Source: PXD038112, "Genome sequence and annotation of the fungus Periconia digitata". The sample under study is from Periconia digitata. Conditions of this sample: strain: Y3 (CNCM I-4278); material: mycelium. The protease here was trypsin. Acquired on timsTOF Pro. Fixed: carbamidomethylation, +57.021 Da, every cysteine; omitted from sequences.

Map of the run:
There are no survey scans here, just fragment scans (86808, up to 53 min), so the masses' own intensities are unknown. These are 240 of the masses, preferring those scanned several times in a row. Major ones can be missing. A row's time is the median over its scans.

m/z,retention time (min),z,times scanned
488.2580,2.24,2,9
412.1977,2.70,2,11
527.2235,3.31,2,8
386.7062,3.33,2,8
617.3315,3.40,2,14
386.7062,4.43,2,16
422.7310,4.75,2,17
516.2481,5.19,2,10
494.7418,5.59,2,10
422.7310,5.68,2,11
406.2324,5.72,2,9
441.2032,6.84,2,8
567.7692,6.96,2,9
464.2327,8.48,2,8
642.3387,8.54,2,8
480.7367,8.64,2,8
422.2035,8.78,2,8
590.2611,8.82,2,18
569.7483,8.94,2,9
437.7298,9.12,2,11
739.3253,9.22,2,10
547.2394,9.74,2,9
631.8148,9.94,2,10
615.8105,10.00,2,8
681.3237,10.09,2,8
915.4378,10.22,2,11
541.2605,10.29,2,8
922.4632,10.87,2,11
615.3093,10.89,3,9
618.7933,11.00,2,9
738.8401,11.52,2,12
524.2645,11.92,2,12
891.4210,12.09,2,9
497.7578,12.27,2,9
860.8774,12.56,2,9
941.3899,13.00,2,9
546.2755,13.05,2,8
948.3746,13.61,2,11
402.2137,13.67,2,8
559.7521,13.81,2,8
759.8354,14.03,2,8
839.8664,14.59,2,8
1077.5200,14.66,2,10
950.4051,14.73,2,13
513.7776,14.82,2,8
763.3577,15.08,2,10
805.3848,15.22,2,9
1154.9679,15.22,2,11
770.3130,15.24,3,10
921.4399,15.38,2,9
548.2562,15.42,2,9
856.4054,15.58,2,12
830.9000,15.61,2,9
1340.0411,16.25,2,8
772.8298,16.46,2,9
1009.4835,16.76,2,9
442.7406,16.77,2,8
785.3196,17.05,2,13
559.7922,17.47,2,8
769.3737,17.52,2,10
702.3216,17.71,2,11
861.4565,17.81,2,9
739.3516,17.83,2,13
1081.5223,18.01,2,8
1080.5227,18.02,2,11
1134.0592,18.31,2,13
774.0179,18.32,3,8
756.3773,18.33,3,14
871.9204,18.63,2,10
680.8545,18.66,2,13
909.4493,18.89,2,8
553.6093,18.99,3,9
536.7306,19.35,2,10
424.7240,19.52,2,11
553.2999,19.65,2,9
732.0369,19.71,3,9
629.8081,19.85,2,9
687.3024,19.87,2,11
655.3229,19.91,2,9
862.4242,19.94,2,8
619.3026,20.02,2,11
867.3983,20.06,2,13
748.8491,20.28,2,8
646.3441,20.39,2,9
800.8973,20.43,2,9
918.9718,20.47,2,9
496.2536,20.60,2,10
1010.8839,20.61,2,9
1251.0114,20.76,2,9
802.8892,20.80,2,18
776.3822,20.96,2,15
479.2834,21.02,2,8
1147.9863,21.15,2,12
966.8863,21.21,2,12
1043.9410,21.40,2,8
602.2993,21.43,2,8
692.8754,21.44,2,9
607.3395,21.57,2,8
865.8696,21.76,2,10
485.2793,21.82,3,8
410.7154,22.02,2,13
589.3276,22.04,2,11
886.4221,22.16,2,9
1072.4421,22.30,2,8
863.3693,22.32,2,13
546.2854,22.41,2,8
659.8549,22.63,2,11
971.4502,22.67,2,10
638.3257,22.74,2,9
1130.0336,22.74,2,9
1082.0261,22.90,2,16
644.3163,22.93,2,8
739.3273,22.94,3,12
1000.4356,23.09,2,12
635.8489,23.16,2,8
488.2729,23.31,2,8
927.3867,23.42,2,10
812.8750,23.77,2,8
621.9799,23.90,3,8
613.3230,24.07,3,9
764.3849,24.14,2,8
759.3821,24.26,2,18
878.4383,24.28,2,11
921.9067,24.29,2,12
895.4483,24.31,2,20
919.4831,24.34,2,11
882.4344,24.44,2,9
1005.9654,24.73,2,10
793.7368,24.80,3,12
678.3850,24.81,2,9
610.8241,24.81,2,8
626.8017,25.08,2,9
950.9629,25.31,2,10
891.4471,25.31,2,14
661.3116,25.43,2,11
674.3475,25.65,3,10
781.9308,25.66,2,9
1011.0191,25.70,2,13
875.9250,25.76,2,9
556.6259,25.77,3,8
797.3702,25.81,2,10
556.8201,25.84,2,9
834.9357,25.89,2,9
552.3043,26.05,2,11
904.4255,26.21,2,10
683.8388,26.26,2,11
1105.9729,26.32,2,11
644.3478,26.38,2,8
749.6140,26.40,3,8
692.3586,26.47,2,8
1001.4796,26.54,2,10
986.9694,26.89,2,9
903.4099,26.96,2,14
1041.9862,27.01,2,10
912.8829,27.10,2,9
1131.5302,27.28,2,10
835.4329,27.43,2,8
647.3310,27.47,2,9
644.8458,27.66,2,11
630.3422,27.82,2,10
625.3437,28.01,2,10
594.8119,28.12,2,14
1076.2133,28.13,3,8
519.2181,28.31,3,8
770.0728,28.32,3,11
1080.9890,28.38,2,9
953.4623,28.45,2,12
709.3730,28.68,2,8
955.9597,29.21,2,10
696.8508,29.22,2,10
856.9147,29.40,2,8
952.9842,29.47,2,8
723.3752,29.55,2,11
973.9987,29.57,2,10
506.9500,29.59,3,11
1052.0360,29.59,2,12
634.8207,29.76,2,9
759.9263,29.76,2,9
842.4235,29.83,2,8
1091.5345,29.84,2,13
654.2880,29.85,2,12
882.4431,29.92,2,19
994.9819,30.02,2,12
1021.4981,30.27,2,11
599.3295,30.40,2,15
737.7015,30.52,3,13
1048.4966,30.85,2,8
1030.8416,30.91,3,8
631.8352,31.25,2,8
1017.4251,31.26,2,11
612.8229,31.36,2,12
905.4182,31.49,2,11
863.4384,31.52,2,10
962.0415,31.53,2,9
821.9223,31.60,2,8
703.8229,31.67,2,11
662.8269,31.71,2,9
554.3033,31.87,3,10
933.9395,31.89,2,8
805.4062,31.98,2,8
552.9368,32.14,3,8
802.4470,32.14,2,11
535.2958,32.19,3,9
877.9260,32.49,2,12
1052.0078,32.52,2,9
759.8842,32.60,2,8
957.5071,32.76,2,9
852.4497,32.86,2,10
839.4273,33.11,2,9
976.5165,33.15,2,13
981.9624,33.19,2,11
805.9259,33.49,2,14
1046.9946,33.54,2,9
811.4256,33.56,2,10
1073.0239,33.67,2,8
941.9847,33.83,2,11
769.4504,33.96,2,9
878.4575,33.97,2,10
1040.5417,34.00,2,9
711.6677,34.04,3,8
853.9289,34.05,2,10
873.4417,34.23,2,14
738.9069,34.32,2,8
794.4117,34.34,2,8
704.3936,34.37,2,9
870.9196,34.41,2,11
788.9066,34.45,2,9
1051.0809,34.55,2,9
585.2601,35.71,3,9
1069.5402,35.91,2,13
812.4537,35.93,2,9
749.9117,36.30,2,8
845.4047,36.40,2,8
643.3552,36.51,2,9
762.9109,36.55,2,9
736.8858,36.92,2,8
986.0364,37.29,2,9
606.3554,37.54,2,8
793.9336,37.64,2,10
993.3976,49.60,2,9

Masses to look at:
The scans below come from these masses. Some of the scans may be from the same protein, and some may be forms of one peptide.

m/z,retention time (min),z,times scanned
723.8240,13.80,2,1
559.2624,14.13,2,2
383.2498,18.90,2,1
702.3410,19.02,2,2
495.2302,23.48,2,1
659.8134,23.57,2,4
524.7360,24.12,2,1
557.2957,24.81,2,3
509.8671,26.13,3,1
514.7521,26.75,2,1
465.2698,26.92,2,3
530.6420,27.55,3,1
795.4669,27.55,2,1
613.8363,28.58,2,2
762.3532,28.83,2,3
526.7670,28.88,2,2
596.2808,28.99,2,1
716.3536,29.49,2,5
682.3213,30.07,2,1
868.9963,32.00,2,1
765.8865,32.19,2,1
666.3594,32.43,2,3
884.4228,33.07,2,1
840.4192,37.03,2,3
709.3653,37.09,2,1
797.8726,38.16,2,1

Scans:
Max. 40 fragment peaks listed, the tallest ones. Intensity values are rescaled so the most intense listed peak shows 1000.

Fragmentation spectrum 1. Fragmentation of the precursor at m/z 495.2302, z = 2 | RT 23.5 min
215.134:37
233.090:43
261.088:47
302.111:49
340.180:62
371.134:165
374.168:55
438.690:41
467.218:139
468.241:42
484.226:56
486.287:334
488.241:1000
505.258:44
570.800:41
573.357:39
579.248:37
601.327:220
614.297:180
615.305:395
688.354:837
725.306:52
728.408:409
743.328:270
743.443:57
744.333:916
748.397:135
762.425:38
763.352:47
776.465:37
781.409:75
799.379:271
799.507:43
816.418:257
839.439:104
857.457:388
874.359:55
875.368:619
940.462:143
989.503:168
Explained peaks: [(488.24, "y4"), (601.33, "y5 +L"), (688.35, "y6 +S"), (816.42, "y7 +Q"), (302.11, "b2 +(ac)-MQ"), (374.17, "y3-17"), (799.38, "y7-17"), (371.13, "b3-18"), (484.23, "b4-18"), (340.18, "int. LPE")]
Ranking:
1. (ac)-MQSLPESR (moderate)

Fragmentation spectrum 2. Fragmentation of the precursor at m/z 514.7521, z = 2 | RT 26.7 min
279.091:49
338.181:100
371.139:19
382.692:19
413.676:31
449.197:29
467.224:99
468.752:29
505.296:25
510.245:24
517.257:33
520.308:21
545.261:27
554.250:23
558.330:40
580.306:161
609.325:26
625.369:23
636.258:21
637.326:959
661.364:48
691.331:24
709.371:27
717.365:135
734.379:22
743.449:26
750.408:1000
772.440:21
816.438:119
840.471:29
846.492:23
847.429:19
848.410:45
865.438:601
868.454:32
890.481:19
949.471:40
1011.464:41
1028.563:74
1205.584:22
Explained peaks: [(338.18, "y2 +YR"), (467.22, "y3 +E"), (580.31, "y4 +L"), (637.33, "y5 +G"), (750.41, "y6 +L"), (865.44, "y7 +D"), (449.20, "b4"), (691.33, "b6 +LE"), (847.43, "y7-18"), (848.41, "y7-17")]
Ranking:
1. YDLGLEYR (very high)

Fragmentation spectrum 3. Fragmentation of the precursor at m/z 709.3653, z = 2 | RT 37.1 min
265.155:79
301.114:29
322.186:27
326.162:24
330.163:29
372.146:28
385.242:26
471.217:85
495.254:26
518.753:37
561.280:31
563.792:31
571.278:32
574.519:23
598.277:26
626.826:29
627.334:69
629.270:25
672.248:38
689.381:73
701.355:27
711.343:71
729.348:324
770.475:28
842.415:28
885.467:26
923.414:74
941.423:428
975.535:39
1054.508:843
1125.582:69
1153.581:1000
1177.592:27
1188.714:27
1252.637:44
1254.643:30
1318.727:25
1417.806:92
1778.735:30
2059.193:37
Explained peaks: [(265.16, "y2 +VF"), (689.38, "y6"), (571.28, "b5"), (729.35, "b7 +GT"), (941.42, "b9 +PD"), (471.22, "b9^2"), (1054.51, "b10 +L"), (1153.58, "b11 +V"), (1252.64, "b12 +V"), (626.83, "b12^2"), (711.34, "b7-18"), (923.41, "b9-18"), (518.75, "b10-18^2"), (701.36, "a7"), (1125.58, "a11")]
Ranking:
1. RGELDGTPDLVVF (very high)

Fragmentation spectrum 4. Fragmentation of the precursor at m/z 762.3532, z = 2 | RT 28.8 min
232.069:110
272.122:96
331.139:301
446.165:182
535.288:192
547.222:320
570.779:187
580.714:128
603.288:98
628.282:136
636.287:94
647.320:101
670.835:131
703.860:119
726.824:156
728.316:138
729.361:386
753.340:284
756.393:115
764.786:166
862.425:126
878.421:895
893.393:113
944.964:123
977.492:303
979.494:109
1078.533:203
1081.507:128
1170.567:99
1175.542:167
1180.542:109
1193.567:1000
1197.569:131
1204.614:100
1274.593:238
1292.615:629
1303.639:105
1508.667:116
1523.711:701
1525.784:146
Explained peaks: [(535.29, "y5"), (878.42, "y8 +DID"), (977.49, "y9 +V"), (1078.53, "y10 +T"), (1193.57, "y11 +D"), (1292.62, "y12 +V"), (726.82, "y13^2 +C"), (232.07, "b2 +AC"), (331.14, "b3 +V"), (446.17, "b4 +D"), (547.22, "b5 +T"), (1175.54, "y11-18"), (1274.59, "y12-18"), (628.28, "b6-18"), (753.34, "p-18^2"), (272.12, "int. DGV")]
Ranking:
1. ACVDTVDIDGVMTK (high)

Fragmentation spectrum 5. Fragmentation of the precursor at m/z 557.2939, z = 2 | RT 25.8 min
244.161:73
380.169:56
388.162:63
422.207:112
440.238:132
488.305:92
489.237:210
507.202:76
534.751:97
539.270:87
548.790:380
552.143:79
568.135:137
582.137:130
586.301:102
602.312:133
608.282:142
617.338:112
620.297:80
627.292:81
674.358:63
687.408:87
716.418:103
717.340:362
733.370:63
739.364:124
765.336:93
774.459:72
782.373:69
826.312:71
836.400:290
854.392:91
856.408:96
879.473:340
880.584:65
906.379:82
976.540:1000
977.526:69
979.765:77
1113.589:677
Explained peaks: [(488.31, "y4"), (716.42, "y6 +LD"), (879.47, "y7 +Y"), (440.24, "y7^2"), (976.54, "y8 +P"), (739.36, "b6"), (854.39, "b7 +D"), (586.30, "y5-17"), (380.17, "b3-18"), (608.28, "b5-18"), (836.40, "b7-18"), (548.79, "p-17^2"), (1113.59, "p"), (602.31, "int. PYLDI"), (717.34, "int. PYLDID")]
Ranking:
1. HPYLDIDLK (very high)

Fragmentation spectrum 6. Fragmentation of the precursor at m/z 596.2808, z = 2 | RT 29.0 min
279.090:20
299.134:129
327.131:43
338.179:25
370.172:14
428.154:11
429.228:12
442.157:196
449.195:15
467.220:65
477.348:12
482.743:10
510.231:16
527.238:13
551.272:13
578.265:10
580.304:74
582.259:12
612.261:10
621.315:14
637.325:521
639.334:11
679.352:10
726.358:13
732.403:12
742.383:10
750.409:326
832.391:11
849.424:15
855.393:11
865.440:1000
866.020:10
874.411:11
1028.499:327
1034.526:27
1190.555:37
Relative to scan 2, the neutral mass is about 163.06 Da heavier. Recurring here: that scan's y2, y3, y4, y5, y6 and y7. Moved by the same mass: scan 2's b4 to 612.26 (b5 here).
Explained peaks: [(338.18, "y2 +YR"), (467.22, "y3 +E"), (580.30, "y4 +L"), (637.33, "y5 +G"), (750.41, "y6 +L"), (865.44, "y7 +D"), (1028.50, "y8 +Y"), (327.13, "b2 +YY"), (442.16, "b3 +D"), (612.26, "b5 +LG"), (732.40, "y6-18"), (299.13, "a2")]
Ranking:
1. YYDLGLEYR (very high)

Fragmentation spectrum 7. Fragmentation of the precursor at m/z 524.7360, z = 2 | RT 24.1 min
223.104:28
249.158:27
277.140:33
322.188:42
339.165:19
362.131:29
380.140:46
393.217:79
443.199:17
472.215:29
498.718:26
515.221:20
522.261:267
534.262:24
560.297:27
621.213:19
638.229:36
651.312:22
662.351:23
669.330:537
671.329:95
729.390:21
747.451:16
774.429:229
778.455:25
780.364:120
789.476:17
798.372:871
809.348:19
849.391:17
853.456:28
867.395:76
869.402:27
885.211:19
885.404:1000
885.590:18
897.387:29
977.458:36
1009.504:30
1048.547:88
Explained peaks: [(322.19, "y2 +FR"), (393.22, "y3 +A"), (522.26, "y4 +E"), (669.33, "y5 +F"), (798.37, "y6 +E"), (885.40, "y7 +S"), (443.20, "y7^2"), (380.14, "b3 +YSE"), (651.31, "y5-18"), (780.36, "y6-18"), (867.40, "y7-18"), (362.13, "b3-18"), (638.23, "b5-18"), (223.10, "a2")]
Ranking:
1. YSEFEAFR (very high)

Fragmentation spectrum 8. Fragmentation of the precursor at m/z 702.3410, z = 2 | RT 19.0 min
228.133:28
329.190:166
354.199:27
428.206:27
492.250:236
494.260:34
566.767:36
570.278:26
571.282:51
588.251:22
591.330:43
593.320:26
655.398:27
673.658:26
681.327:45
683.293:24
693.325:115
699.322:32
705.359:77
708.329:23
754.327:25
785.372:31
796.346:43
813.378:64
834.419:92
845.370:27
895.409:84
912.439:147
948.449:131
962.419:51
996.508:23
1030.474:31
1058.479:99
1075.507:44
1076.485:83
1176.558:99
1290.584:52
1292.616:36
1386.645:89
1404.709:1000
Explained peaks: [(329.19, "y3 +PGR"), (492.25, "y4 +Y"), (591.33, "y5 +V"), (705.36, "y6 +N"), (948.45, "y8 +DQ"), (1176.56, "y10 +VE"), (1290.58, "y12 +GG"), (228.13, "b3 +LGG"), (571.28, "b6 +VED"), (699.32, "b7 +Q"), (813.38, "b8 +N"), (912.44, "b9 +V"), (1075.51, "b10 +Y"), (681.33, "b7-18"), (796.35, "b8-17"), (895.41, "b9-17"), (1058.48, "b10-17"), (785.37, "a8")]
Ranking:
1. LGGVEDQNVYPGR (very high)

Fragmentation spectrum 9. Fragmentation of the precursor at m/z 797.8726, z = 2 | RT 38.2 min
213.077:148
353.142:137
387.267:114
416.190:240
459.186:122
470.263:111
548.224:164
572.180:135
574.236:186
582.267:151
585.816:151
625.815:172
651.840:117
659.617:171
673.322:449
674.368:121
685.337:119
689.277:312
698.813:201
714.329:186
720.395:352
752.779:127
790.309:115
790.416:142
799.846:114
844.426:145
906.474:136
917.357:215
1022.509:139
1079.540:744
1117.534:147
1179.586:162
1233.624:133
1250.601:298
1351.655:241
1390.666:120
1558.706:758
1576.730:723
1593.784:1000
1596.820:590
Explained peaks: [(387.27, "y3 +LVR"), (720.40, "y6 +FGE"), (906.47, "y7 +W"), (1179.59, "y10 +TGD"), (1250.60, "y11 +A"), (625.82, "y11^2"), (1351.66, "y12 +T"), (574.24, "b7"), (689.28, "b8 +D"), (1390.67, "y13-18")]
Ranking:
1. DAGTATGDWFGELVR (very high)

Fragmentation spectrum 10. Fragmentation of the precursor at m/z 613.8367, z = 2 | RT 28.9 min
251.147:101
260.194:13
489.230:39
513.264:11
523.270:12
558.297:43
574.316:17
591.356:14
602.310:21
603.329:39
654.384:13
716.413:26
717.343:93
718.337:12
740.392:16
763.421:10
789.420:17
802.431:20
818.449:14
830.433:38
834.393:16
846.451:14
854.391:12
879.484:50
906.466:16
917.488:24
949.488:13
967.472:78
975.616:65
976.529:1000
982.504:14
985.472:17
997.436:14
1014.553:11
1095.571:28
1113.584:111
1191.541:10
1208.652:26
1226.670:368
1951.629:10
Against scan 5, the neutral mass is about 113.09 Da heavier. Recurring here: that scan's y6, y7 and y8. Shifted by that mass: that scan's b7 to 967.47 (b8 here).
Explained peaks: [(260.19, "y2 +LK"), (603.33, "y5 +DID"), (716.41, "y6 +L"), (879.48, "y7 +Y"), (976.53, "y8 +P"), (1113.58, "y9 +H"), (251.15, "b2 +IH"), (967.47, "b8"), (1095.57, "y9-18"), (1226.67, "p"), (489.23, "int. PYLD"), (602.31, "int. PYLDI"), (717.34, "int. PYLDID")]
Ranking:
1. IHPYLDIDLK (very high)

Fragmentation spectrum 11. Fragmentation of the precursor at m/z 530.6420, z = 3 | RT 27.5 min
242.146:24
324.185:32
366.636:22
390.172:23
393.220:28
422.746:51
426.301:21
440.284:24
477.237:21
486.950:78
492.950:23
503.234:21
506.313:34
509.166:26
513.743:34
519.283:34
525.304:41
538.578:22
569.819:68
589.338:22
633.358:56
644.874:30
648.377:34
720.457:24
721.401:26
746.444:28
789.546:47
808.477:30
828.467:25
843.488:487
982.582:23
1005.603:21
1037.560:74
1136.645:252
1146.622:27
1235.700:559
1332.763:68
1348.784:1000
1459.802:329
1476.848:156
Explained peaks: [(633.36, "y6"), (746.44, "y7 +L"), (843.49, "y8 +P"), (1037.56, "y10 +GH"), (519.28, "y10^2"), (1136.65, "y11 +V"), (1235.70, "y12 +V"), (1348.78, "y13 +I"), (1476.85, "y14 +Q"), (492.95, "y14^3"), (242.15, "b2 +LQ"), (422.75, "b8^2"), (503.23, "y5-17"), (1459.80, "y14-17"), (393.22, "int. VVGH"), (440.28, "int. QIVV")]
Ranking:
1. LQIVVGHPLLQTGSK (very high)

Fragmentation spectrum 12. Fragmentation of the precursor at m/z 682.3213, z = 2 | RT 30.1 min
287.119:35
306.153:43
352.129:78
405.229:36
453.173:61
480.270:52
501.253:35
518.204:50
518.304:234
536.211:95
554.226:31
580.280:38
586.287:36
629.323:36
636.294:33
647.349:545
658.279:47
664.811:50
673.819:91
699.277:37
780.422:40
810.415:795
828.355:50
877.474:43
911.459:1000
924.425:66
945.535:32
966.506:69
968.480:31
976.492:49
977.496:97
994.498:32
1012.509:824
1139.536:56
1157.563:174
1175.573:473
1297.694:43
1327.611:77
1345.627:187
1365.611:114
Explained peaks: [(306.15, "y2 +MR"), (405.23, "y3 +V"), (518.30, "y4 +I"), (647.35, "y5 +E"), (810.42, "y6 +Y"), (911.46, "y7 +T"), (1012.51, "y8 +T"), (1175.57, "y9 +Y"), (352.13, "b3 +GMY"), (453.17, "b4 +T"), (554.23, "b5 +T"), (994.50, "y8-18"), (1157.56, "y9-18"), (536.21, "b5-18"), (699.28, "b6-18")]
Ranking:
1. GMYTTYEIVMR (very high)

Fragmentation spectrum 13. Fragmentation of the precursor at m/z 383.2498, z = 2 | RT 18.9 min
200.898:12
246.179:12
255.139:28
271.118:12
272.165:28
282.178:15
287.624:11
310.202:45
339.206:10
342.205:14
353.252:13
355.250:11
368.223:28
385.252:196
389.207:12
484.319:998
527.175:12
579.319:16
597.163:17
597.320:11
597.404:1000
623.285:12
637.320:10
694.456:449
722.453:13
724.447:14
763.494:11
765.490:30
Explained peaks: [(272.17, "y2 +PR"), (385.25, "y3 +I"), (484.32, "y4 +V"), (597.40, "y5 +I"), (694.46, "y6 +P"), (282.18, "b3 +API"), (255.14, "y2-17"), (368.22, "y3-17"), (765.49, "p")]
Ranking:
1. APIVIPR (very high)

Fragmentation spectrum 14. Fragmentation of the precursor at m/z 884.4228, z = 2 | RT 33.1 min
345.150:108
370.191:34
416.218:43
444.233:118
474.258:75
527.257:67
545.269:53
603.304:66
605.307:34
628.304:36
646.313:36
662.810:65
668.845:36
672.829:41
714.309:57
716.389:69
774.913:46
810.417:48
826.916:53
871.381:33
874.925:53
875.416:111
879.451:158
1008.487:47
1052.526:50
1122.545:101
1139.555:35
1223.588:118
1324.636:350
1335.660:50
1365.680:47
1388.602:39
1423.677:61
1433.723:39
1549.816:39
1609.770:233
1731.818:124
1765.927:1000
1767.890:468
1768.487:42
Explained peaks: [(474.26, "y4"), (603.30, "y5 +E"), (716.39, "y6 +L"), (879.45, "y7 +Y"), (1008.49, "y8 +E"), (1122.55, "y9 +N"), (1223.59, "y10 +T"), (1324.64, "y11 +T"), (662.81, "y11^2"), (1423.68, "y12 +V"), (1609.77, "y13 +W"), (345.15, "b3 +SAW"), (444.23, "b4 +V"), (545.27, "b5 +T"), (646.31, "b6 +T"), (527.26, "b5-18"), (628.30, "b6-18"), (871.38, "b8-18"), (875.42, "p-18^2")]
Ranking:
1. SAWVTTNEYLEAVER (very high)

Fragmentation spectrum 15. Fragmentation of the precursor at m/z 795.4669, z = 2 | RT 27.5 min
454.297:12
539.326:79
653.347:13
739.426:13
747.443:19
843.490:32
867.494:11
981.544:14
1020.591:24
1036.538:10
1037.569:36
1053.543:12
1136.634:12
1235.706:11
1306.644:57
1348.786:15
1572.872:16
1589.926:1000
Same neutral mass as scan 11, at another charge and at about the same time. Shared peaks include that scan's y8, y10, y11, y12 and y13.
Explained peaks: [(843.49, "y8"), (1037.57, "y10 +GH"), (1136.63, "y11 +V"), (1235.71, "y12 +V"), (1348.79, "y13 +I"), (454.30, "b4"), (747.44, "b7 +VGH"), (1589.93, "p")]
Ranking:
1. LQIVVGHPLLQTGSK (high)

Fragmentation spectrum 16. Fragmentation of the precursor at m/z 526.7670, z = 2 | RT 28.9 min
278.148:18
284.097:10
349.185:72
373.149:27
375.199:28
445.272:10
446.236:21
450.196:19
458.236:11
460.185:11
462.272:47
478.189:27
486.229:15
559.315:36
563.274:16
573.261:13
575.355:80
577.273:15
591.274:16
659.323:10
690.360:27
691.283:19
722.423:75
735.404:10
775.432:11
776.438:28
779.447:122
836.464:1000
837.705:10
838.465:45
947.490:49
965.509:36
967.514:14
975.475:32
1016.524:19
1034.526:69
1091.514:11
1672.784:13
Explained peaks: [(278.15, "y2 +MK"), (349.19, "y3 +A"), (462.27, "y4 +I"), (575.36, "y5 +I"), (722.42, "y6 +F"), (779.45, "y7 +G"), (836.46, "y8 +G"), (965.51, "y9 +E"), (478.19, "b5"), (591.27, "b6 +I"), (947.49, "y9-18"), (460.19, "b5-18"), (573.26, "b6-18"), (450.20, "a5"), (375.20, "int. GGFI")]
Ranking:
1. SEGGFIIAMK (very high)

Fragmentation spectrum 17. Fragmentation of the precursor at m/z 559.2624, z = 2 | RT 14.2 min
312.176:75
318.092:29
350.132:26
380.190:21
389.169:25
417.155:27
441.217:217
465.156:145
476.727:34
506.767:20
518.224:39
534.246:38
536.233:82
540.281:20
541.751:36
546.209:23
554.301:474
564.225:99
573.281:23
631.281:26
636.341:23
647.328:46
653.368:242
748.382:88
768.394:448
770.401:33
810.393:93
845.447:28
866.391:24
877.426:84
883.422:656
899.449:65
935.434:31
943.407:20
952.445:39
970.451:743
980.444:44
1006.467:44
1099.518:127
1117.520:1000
Explained peaks: [(312.18, "y2 +HR"), (441.22, "y3 +E"), (554.30, "y4 +I"), (653.37, "y5 +V"), (768.39, "y6 +D"), (883.42, "y7 +D"), (970.45, "y8 +S"), (350.13, "b3 +FSD"), (465.16, "b4 +D"), (564.23, "b5 +V"), (943.41, "b8 +IEH"), (636.34, "y5-17"), (866.39, "y7-17"), (952.45, "y8-18"), (476.73, "y8-18^2"), (536.23, "a5"), (1117.52, "p"), (318.09, "int. SDD"), (380.19, "int. IEH"), (417.16, "int. SDDV")]
Ranking:
1. FSDDVIEHR (very high)

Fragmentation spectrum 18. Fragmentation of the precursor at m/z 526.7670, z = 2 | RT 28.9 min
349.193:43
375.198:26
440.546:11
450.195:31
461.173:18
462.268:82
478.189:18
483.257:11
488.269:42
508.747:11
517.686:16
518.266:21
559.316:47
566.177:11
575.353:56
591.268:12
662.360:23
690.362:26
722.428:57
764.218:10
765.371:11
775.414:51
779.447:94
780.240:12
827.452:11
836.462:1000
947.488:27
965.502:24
Same precursor as scan 16 and at about the same time. Recurring here: scan 16's b6, y3, y4, y5, y6, y7, y8 and y9.
Explained peaks: [(349.19, "y3 +AMK"), (462.27, "y4 +I"), (575.35, "y5 +I"), (722.43, "y6 +F"), (779.45, "y7 +G"), (836.46, "y8 +G"), (965.50, "y9 +E"), (483.26, "y9^2"), (478.19, "b5"), (591.27, "b6 +I"), (947.49, "y9-18"), (450.20, "a5"), (518.27, "p-17^2"), (375.20, "int. GGFI")]
Ranking:
1. SEGGFIIAMK (very high)

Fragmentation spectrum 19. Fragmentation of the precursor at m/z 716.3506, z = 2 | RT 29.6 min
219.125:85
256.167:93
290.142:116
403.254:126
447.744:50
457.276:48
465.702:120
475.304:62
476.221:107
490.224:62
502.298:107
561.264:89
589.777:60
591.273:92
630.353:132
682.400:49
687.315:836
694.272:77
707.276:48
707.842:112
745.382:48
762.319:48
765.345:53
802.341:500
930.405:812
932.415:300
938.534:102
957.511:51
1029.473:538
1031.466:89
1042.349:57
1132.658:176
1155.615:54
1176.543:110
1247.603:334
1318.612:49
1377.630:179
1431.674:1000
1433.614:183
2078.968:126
Explained peaks: [(290.14, "y2 +DR"), (476.22, "y3 +W"), (687.32, "y5 +PN"), (802.34, "y6 +D"), (930.41, "y7 +Q"), (465.70, "y7^2"), (1029.47, "y8 +V"), (1176.54, "y9 +F"), (1247.60, "y10 +A"), (1318.61, "y11 +A"), (256.17, "b3 +LAA"), (502.30, "b5 +FV"), (630.35, "b6 +Q"), (745.38, "b7 +D"), (707.84, "p-17^2"), (490.22, "int. FVQD")]
Ranking:
1. LAAFVQDPNWDR (very high)

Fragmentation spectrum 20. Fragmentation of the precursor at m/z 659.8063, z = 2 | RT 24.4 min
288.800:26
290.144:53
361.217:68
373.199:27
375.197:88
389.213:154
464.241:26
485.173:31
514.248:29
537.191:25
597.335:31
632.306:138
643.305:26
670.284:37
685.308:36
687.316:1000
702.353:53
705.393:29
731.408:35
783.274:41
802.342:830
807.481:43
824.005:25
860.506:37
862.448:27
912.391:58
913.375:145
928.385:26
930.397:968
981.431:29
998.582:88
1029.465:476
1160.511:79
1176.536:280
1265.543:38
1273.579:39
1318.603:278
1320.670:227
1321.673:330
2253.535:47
Against scan 19, the neutral mass is about 113.09 Da lighter. Shared peaks include that scan's y2, y5, y6, y7 and y9. Shifted by that mass: that scan's b5 to 389.21 (b4 here), b7 to 632.31 (b6 here).
Explained peaks: [(290.14, "y2 +DR"), (687.32, "y5 +PNW"), (802.34, "y6 +D"), (930.40, "y7 +Q"), (1176.54, "y9 +FV"), (389.21, "b4"), (632.31, "b6 +QD"), (1029.47, "b9 +PNW"), (670.28, "y5-17"), (912.39, "y7-18"), (913.38, "y7-17"), (1318.60, "p"), (375.20, "int. FVQ")]
Ranking:
1. AAFVQDPNWDR (very high)

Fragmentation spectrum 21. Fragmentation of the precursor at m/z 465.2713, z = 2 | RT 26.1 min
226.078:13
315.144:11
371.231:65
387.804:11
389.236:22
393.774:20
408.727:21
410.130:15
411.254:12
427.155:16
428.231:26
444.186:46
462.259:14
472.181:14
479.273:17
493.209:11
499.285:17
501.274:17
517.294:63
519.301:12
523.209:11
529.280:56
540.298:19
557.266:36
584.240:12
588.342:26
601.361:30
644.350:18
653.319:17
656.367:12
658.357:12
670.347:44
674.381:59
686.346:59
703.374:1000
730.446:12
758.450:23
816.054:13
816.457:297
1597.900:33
Explained peaks: [(389.24, "y3 +EIK"), (517.29, "y4 +Q"), (703.37, "y5 +W"), (816.46, "y6 +I"), (408.73, "y6^2"), (670.35, "b5"), (371.23, "y3-18"), (499.29, "y4-18"), (686.35, "y5-17"), (653.32, "b5-17"), (315.14, "int. WQ"), (444.19, "int. WQE"), (557.27, "int. IWQE")]
Ranking:
1. IIWQEIK (high)

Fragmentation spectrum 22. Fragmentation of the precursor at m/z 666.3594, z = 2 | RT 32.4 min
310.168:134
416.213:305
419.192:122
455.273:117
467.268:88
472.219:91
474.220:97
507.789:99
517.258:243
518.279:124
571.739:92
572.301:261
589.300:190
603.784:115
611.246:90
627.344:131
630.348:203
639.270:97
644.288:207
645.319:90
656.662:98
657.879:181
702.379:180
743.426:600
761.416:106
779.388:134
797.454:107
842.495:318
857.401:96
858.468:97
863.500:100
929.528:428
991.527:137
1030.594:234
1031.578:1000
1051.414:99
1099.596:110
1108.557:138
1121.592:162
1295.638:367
Explained peaks: [(416.21, "y4"), (517.26, "y5 +T"), (630.35, "y6 +I"), (743.43, "y7 +L"), (842.50, "y8 +V"), (929.53, "y9 +S"), (589.30, "b6"), (702.38, "b7 +L"), (572.30, "y11-18^2"), (472.22, "b5-18"), (797.45, "b8-18"), (419.19, "int. MTSV")]
Ranking:
1. GLMTSVLITPDGK (very high)

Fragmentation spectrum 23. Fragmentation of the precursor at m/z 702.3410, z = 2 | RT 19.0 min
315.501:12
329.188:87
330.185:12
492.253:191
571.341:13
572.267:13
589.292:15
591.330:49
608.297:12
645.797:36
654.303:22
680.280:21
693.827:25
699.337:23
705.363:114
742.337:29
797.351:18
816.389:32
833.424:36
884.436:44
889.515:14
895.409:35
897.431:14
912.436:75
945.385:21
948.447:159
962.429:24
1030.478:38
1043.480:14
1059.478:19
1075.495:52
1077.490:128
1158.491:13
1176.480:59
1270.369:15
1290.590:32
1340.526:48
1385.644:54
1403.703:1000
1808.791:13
Same precursor as scan 8 and at about the same time. The peaks in common include scan 8's b9, b10, y3, y4, y5, y6, y8 and y12.
Explained peaks: [(329.19, "y3 +PGR"), (492.25, "y4 +Y"), (591.33, "y5 +V"), (705.36, "y6 +N"), (833.42, "y7 +Q"), (948.45, "y8 +D"), (1077.49, "y9 +E"), (1290.59, "y12 +GGV"), (645.80, "y12^2"), (699.34, "b7"), (912.44, "b9 +NV"), (1075.50, "b10 +Y"), (816.39, "y7-17"), (1059.48, "y9-18"), (608.30, "y11-18^2"), (895.41, "b9-17"), (884.44, "a9"), (693.83, "p-17^2")]
Ranking:
1. LGGVEDQNVYPGR (very high)

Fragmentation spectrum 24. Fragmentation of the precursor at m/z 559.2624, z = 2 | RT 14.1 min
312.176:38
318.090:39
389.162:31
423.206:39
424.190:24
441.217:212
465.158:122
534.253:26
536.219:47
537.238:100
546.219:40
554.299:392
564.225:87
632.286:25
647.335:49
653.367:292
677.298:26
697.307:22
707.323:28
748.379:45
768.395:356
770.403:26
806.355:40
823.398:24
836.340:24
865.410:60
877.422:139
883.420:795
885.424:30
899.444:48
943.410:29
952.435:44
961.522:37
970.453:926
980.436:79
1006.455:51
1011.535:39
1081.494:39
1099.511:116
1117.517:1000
The same precursor as scan 17 and at about the same time. Recurring here: scan 17's b8, y2, y3, y4, y5, y6, y7 and y8.
Explained peaks: [(312.18, "y2 +HR"), (441.22, "y3 +E"), (554.30, "y4 +I"), (653.37, "y5 +V"), (768.40, "y6 +D"), (883.42, "y7 +D"), (970.45, "y8 +S"), (465.16, "b4"), (564.23, "b5 +V"), (806.36, "b7 +IE"), (943.41, "b8 +H"), (423.21, "y3-18"), (424.19, "y3-17"), (865.41, "y7-18"), (952.44, "y8-18"), (546.22, "b5-18"), (1117.52, "p"), (318.09, "int. SDD")]
Ranking:
1. FSDDVIEHR (very high)

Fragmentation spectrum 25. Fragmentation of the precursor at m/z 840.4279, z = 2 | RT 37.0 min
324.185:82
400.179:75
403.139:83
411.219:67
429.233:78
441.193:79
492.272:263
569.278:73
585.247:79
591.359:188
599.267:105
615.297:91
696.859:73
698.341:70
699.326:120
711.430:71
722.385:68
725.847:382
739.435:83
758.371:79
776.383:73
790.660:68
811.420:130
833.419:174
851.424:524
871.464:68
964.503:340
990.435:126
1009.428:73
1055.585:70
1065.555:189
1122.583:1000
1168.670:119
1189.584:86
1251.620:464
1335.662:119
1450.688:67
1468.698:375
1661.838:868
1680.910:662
Explained peaks: [(492.27, "y4"), (591.36, "y5 +V"), (722.39, "y6 +M"), (851.42, "y7 +E"), (964.50, "y8 +L"), (1065.56, "y9 +T"), (1122.58, "y10 +G"), (1251.62, "y11 +E"), (429.23, "b4"), (615.30, "b6 +EG"), (1335.66, "b12"), (833.42, "y7-18"), (1450.69, "y13-17"), (725.85, "y13-17^2"), (411.22, "b4-18"), (698.34, "b7-18"), (811.42, "b8-18")]
Ranking:
1. VIDTEGTLEMVFTPK (very high)

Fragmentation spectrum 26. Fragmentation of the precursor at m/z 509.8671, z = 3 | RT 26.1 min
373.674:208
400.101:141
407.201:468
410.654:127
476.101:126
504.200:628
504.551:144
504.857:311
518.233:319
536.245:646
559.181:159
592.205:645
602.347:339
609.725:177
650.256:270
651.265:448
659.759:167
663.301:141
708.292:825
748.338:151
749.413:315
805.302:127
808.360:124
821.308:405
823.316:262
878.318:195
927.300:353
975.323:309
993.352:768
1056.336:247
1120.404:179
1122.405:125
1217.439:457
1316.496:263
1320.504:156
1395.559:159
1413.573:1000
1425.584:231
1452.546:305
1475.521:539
Explained peaks: [(407.20, "y3 +MTR"), (536.25, "y4 +E"), (651.27, "y5 +D"), (708.29, "y6 +G"), (823.32, "y7 +D"), (1217.44, "y10 +VE(fe)L"), (1316.50, "y11 +V"), (1413.57, "y12 +P"), (592.21, "b5"), (518.23, "y4-18"), (805.30, "y7-18"), (1395.56, "y12-18"), (975.32, "b9-17"), (504.20, "p-17^3")]
Ranking:
1. NPVVELDGDEMTR with an iron(III) ion in place of three protons (+52.911 Da) (unlocalised) (high)

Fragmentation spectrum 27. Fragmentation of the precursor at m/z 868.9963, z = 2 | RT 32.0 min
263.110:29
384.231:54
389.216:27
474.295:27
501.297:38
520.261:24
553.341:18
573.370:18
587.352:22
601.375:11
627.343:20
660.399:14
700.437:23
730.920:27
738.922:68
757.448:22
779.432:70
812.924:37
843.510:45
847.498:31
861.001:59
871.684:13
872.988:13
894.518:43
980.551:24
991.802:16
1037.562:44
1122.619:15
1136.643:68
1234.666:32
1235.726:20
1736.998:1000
Relative to scan 15, this peptide measures about 147.06 Da heavier. The peaks in common include scan 15's y10, y11 and y12. Shifted by that mass: scan 15's b7 to 894.52 (b8 here).
Explained peaks: [(843.51, "y8"), (980.55, "y9 +H"), (1037.56, "y10 +G"), (1136.64, "y11 +V"), (1235.73, "y12 +V"), (738.92, "y14^2 +QI"), (389.22, "b3 +FLQ"), (601.38, "b5 +IV"), (700.44, "b6 +V"), (757.45, "b7 +G"), (894.52, "b8 +H"), (1737.00, "p")]
Ranking:
1. FLQIVVGHPLLQTGSK (high)

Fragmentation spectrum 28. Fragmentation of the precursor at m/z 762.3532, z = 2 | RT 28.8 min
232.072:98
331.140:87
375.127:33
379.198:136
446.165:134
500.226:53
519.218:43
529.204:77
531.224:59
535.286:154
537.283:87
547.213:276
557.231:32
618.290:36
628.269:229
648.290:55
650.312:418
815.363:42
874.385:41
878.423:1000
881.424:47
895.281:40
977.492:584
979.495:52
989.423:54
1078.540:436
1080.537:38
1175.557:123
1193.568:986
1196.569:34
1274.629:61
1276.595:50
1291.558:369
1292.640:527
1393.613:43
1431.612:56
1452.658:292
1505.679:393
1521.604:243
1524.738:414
The same precursor as scan 4 and at about the same time. Recurring here: scan 4's b4, b5, y5, y8, y9, y10, y11 and y12.
Explained peaks: [(379.20, "y3 +MTK"), (535.29, "y5 +GV"), (650.31, "y6 +D"), (878.42, "y8 +DI"), (977.49, "y9 +V"), (1078.54, "y10 +T"), (1193.57, "y11 +D"), (1292.64, "y12 +V"), (1452.66, "y13 +C"), (232.07, "b2 +AC"), (331.14, "b3 +V"), (446.17, "b4 +D"), (547.21, "b5 +T"), (874.39, "b8 +VDI"), (989.42, "b9 +D"), (1175.56, "y11-18"), (1274.63, "y12-18"), (529.20, "b5-18"), (628.27, "b6-18"), (519.22, "a5"), (375.13, "int. CVD")]
Ranking:
1. ACVDTVDIDGVMTK (very high)

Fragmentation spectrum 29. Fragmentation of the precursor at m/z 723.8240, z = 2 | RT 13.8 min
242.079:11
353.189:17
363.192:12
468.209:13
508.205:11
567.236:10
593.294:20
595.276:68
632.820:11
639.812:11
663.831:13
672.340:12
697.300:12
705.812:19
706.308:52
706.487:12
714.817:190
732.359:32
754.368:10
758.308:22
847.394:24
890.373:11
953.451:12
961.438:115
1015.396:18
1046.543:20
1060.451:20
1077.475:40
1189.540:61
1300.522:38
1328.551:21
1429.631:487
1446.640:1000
Explained peaks: [(732.36, "y6"), (847.39, "y7 +D"), (961.44, "y8 +N"), (1189.54, "y10 +LD"), (595.28, "y10^2"), (1015.40, "b8"), (508.21, "b8^2"), (1300.52, "b11 +GLD"), (353.19, "b3-18"), (468.21, "b4-18"), (714.82, "p-18^2"), (1446.64, "p")]
Ranking:
1. EQLDNDHYGLDK (very high)

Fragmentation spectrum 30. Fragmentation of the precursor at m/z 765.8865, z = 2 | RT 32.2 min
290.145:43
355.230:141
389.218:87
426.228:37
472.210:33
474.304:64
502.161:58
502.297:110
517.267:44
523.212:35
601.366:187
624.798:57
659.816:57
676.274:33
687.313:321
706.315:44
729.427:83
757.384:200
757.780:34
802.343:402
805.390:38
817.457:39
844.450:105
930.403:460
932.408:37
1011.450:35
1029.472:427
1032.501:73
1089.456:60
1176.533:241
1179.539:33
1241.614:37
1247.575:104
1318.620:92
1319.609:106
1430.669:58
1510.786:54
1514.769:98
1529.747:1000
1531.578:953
Compared with scan 19, this peptide measures about 99.07 Da heavier. The peaks in common include scan 19's y2, y5, y6, y7, y8, y9 and y11. Moved by the same mass: that scan's b3 to 355.23 (b4 here), b5 to 601.37 (b6 here), b6 to 729.43 (b7 here), b7 to 844.45 (b8 here).
Explained peaks: [(290.15, "y2 +DR"), (687.31, "y5 +PNW"), (802.34, "y6 +D"), (930.40, "y7 +Q"), (1029.47, "y8 +V"), (1176.53, "y9 +F"), (1247.58, "y10 +A"), (1318.62, "y11 +A"), (659.82, "y11^2"), (355.23, "b4"), (502.30, "b5 +F"), (601.37, "b6 +V"), (729.43, "b7 +Q"), (844.45, "b8 +D"), (1241.61, "b11 +PNW"), (1011.45, "y8-18"), (474.30, "a5"), (757.38, "p-17^2"), (389.22, "int. AAFV")]
Ranking:
1. VLAAFVQDPNWDR (very high)

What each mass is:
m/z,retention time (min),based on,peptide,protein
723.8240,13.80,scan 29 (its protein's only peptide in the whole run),EQLDNDHYGLDK,"Lon protease homolog 2, peroxisomal (A0A9W4UXL3) (rests on one peptide)"
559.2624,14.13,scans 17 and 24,FSDDVIEHR,Sorting nexin-3 (A0A9W4XWD1)
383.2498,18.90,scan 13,APIVIPR,Isocitrate dehydrogenase [NADP] (A0A9W4UUP3)
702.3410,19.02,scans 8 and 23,LGGVEDQNVYPGR,FAD dependent oxidoreductase domain-containing protein (A0A9W4UAU9)
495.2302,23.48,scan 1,(ac)-MQSLPESR (uncertain),"Sorting nexin-3 (A0A9W4XWD1), if the peptide is right"
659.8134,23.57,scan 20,AAFVQDPNWDR,Sorting nexin-3 (A0A9W4XWD1)
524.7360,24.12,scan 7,YSEFEAFR,Sorting nexin-3 (A0A9W4XWD1)
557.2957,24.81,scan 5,HPYLDIDLK,Isocitrate dehydrogenase [NADP] (A0A9W4UUP3)
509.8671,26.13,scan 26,NPVVELDGDEMTR with an iron(III) ion in place of three protons (+52.911 Da); the site is not settled,Isocitrate dehydrogenase [NADP] (A0A9W4UUP3)
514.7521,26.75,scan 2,YDLGLEYR,Isocitrate dehydrogenase [NADP] (A0A9W4UUP3)
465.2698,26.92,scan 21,IIWQEIK,Isocitrate dehydrogenase [NADP] (A0A9W4UUP3)
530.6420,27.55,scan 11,LQIVVGHPLLQTGSK,Sorting nexin-3 (A0A9W4XWD1)
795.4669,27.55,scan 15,LQIVVGHPLLQTGSK,Sorting nexin-3 (A0A9W4XWD1)
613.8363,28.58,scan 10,IHPYLDIDLK,Isocitrate dehydrogenase [NADP] (A0A9W4UUP3)
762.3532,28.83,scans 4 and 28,ACVDTVDIDGVMTK,Isocitrate dehydrogenase [NADP] (A0A9W4UUP3)
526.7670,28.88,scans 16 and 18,SEGGFIIAMK,Isocitrate dehydrogenase [NADP] (A0A9W4UUP3)
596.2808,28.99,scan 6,YYDLGLEYR,Isocitrate dehydrogenase [NADP] (A0A9W4UUP3)
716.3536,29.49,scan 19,LAAFVQDPNWDR,Sorting nexin-3 (A0A9W4XWD1)
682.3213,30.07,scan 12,GMYTTYEIVMR,Sorting nexin-3 (A0A9W4XWD1)
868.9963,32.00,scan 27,FLQIVVGHPLLQTGSK,Sorting nexin-3 (A0A9W4XWD1)
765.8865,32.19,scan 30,VLAAFVQDPNWDR,Sorting nexin-3 (A0A9W4XWD1)
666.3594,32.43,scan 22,GLMTSVLITPDGK,Isocitrate dehydrogenase [NADP] (A0A9W4UUP3)
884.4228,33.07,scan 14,SAWVTTNEYLEAVER,Isocitrate dehydrogenase [NADP] (A0A9W4UUP3)
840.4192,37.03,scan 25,VIDTEGTLEMVFTPK,Isocitrate dehydrogenase [NADP] (A0A9W4UUP3)
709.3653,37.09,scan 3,RGELDGTPDLVVF,Isocitrate dehydrogenase [NADP] (A0A9W4UUP3)
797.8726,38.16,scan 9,DAGTATGDWFGELVR,FAD dependent oxidoreductase domain-containing protein (A0A9W4UAU9)

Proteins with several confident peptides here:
- Scans 2, 3, 4, 5, 6, 10, 13, 14, 16, 18, 21, 22, 25, 26 and 28: 13 peptides of Isocitrate dehydrogenase [NADP] (PDIGIT_LOCUS15394, A0A9W4UUP3). These scans cover residues 95-114, 118-136, 197-203, 232-246, 347-356, 375-387, 429-441, 448-461 and 473-487 of its 497 residues.
- Scans 7, 11, 12, 15, 17, 19, 20, 24, 27 and 30: 8 peptides of Sorting nexin-3 (PDIGIT_LOCUS8898, A0A9W4XWD1). These scans cover residues 38-48, 65-72, 96-104 and 111-139 of its 142 residues. Scan 1 may belong here too.
- Scans 8, 9 and 23: 2 peptides of FAD dependent oxidoreductase domain-containing protein (PDIGIT_LOCUS5545, A0A9W4UAU9). These scans cover residues 99-113 and 202-214 of its 364 residues.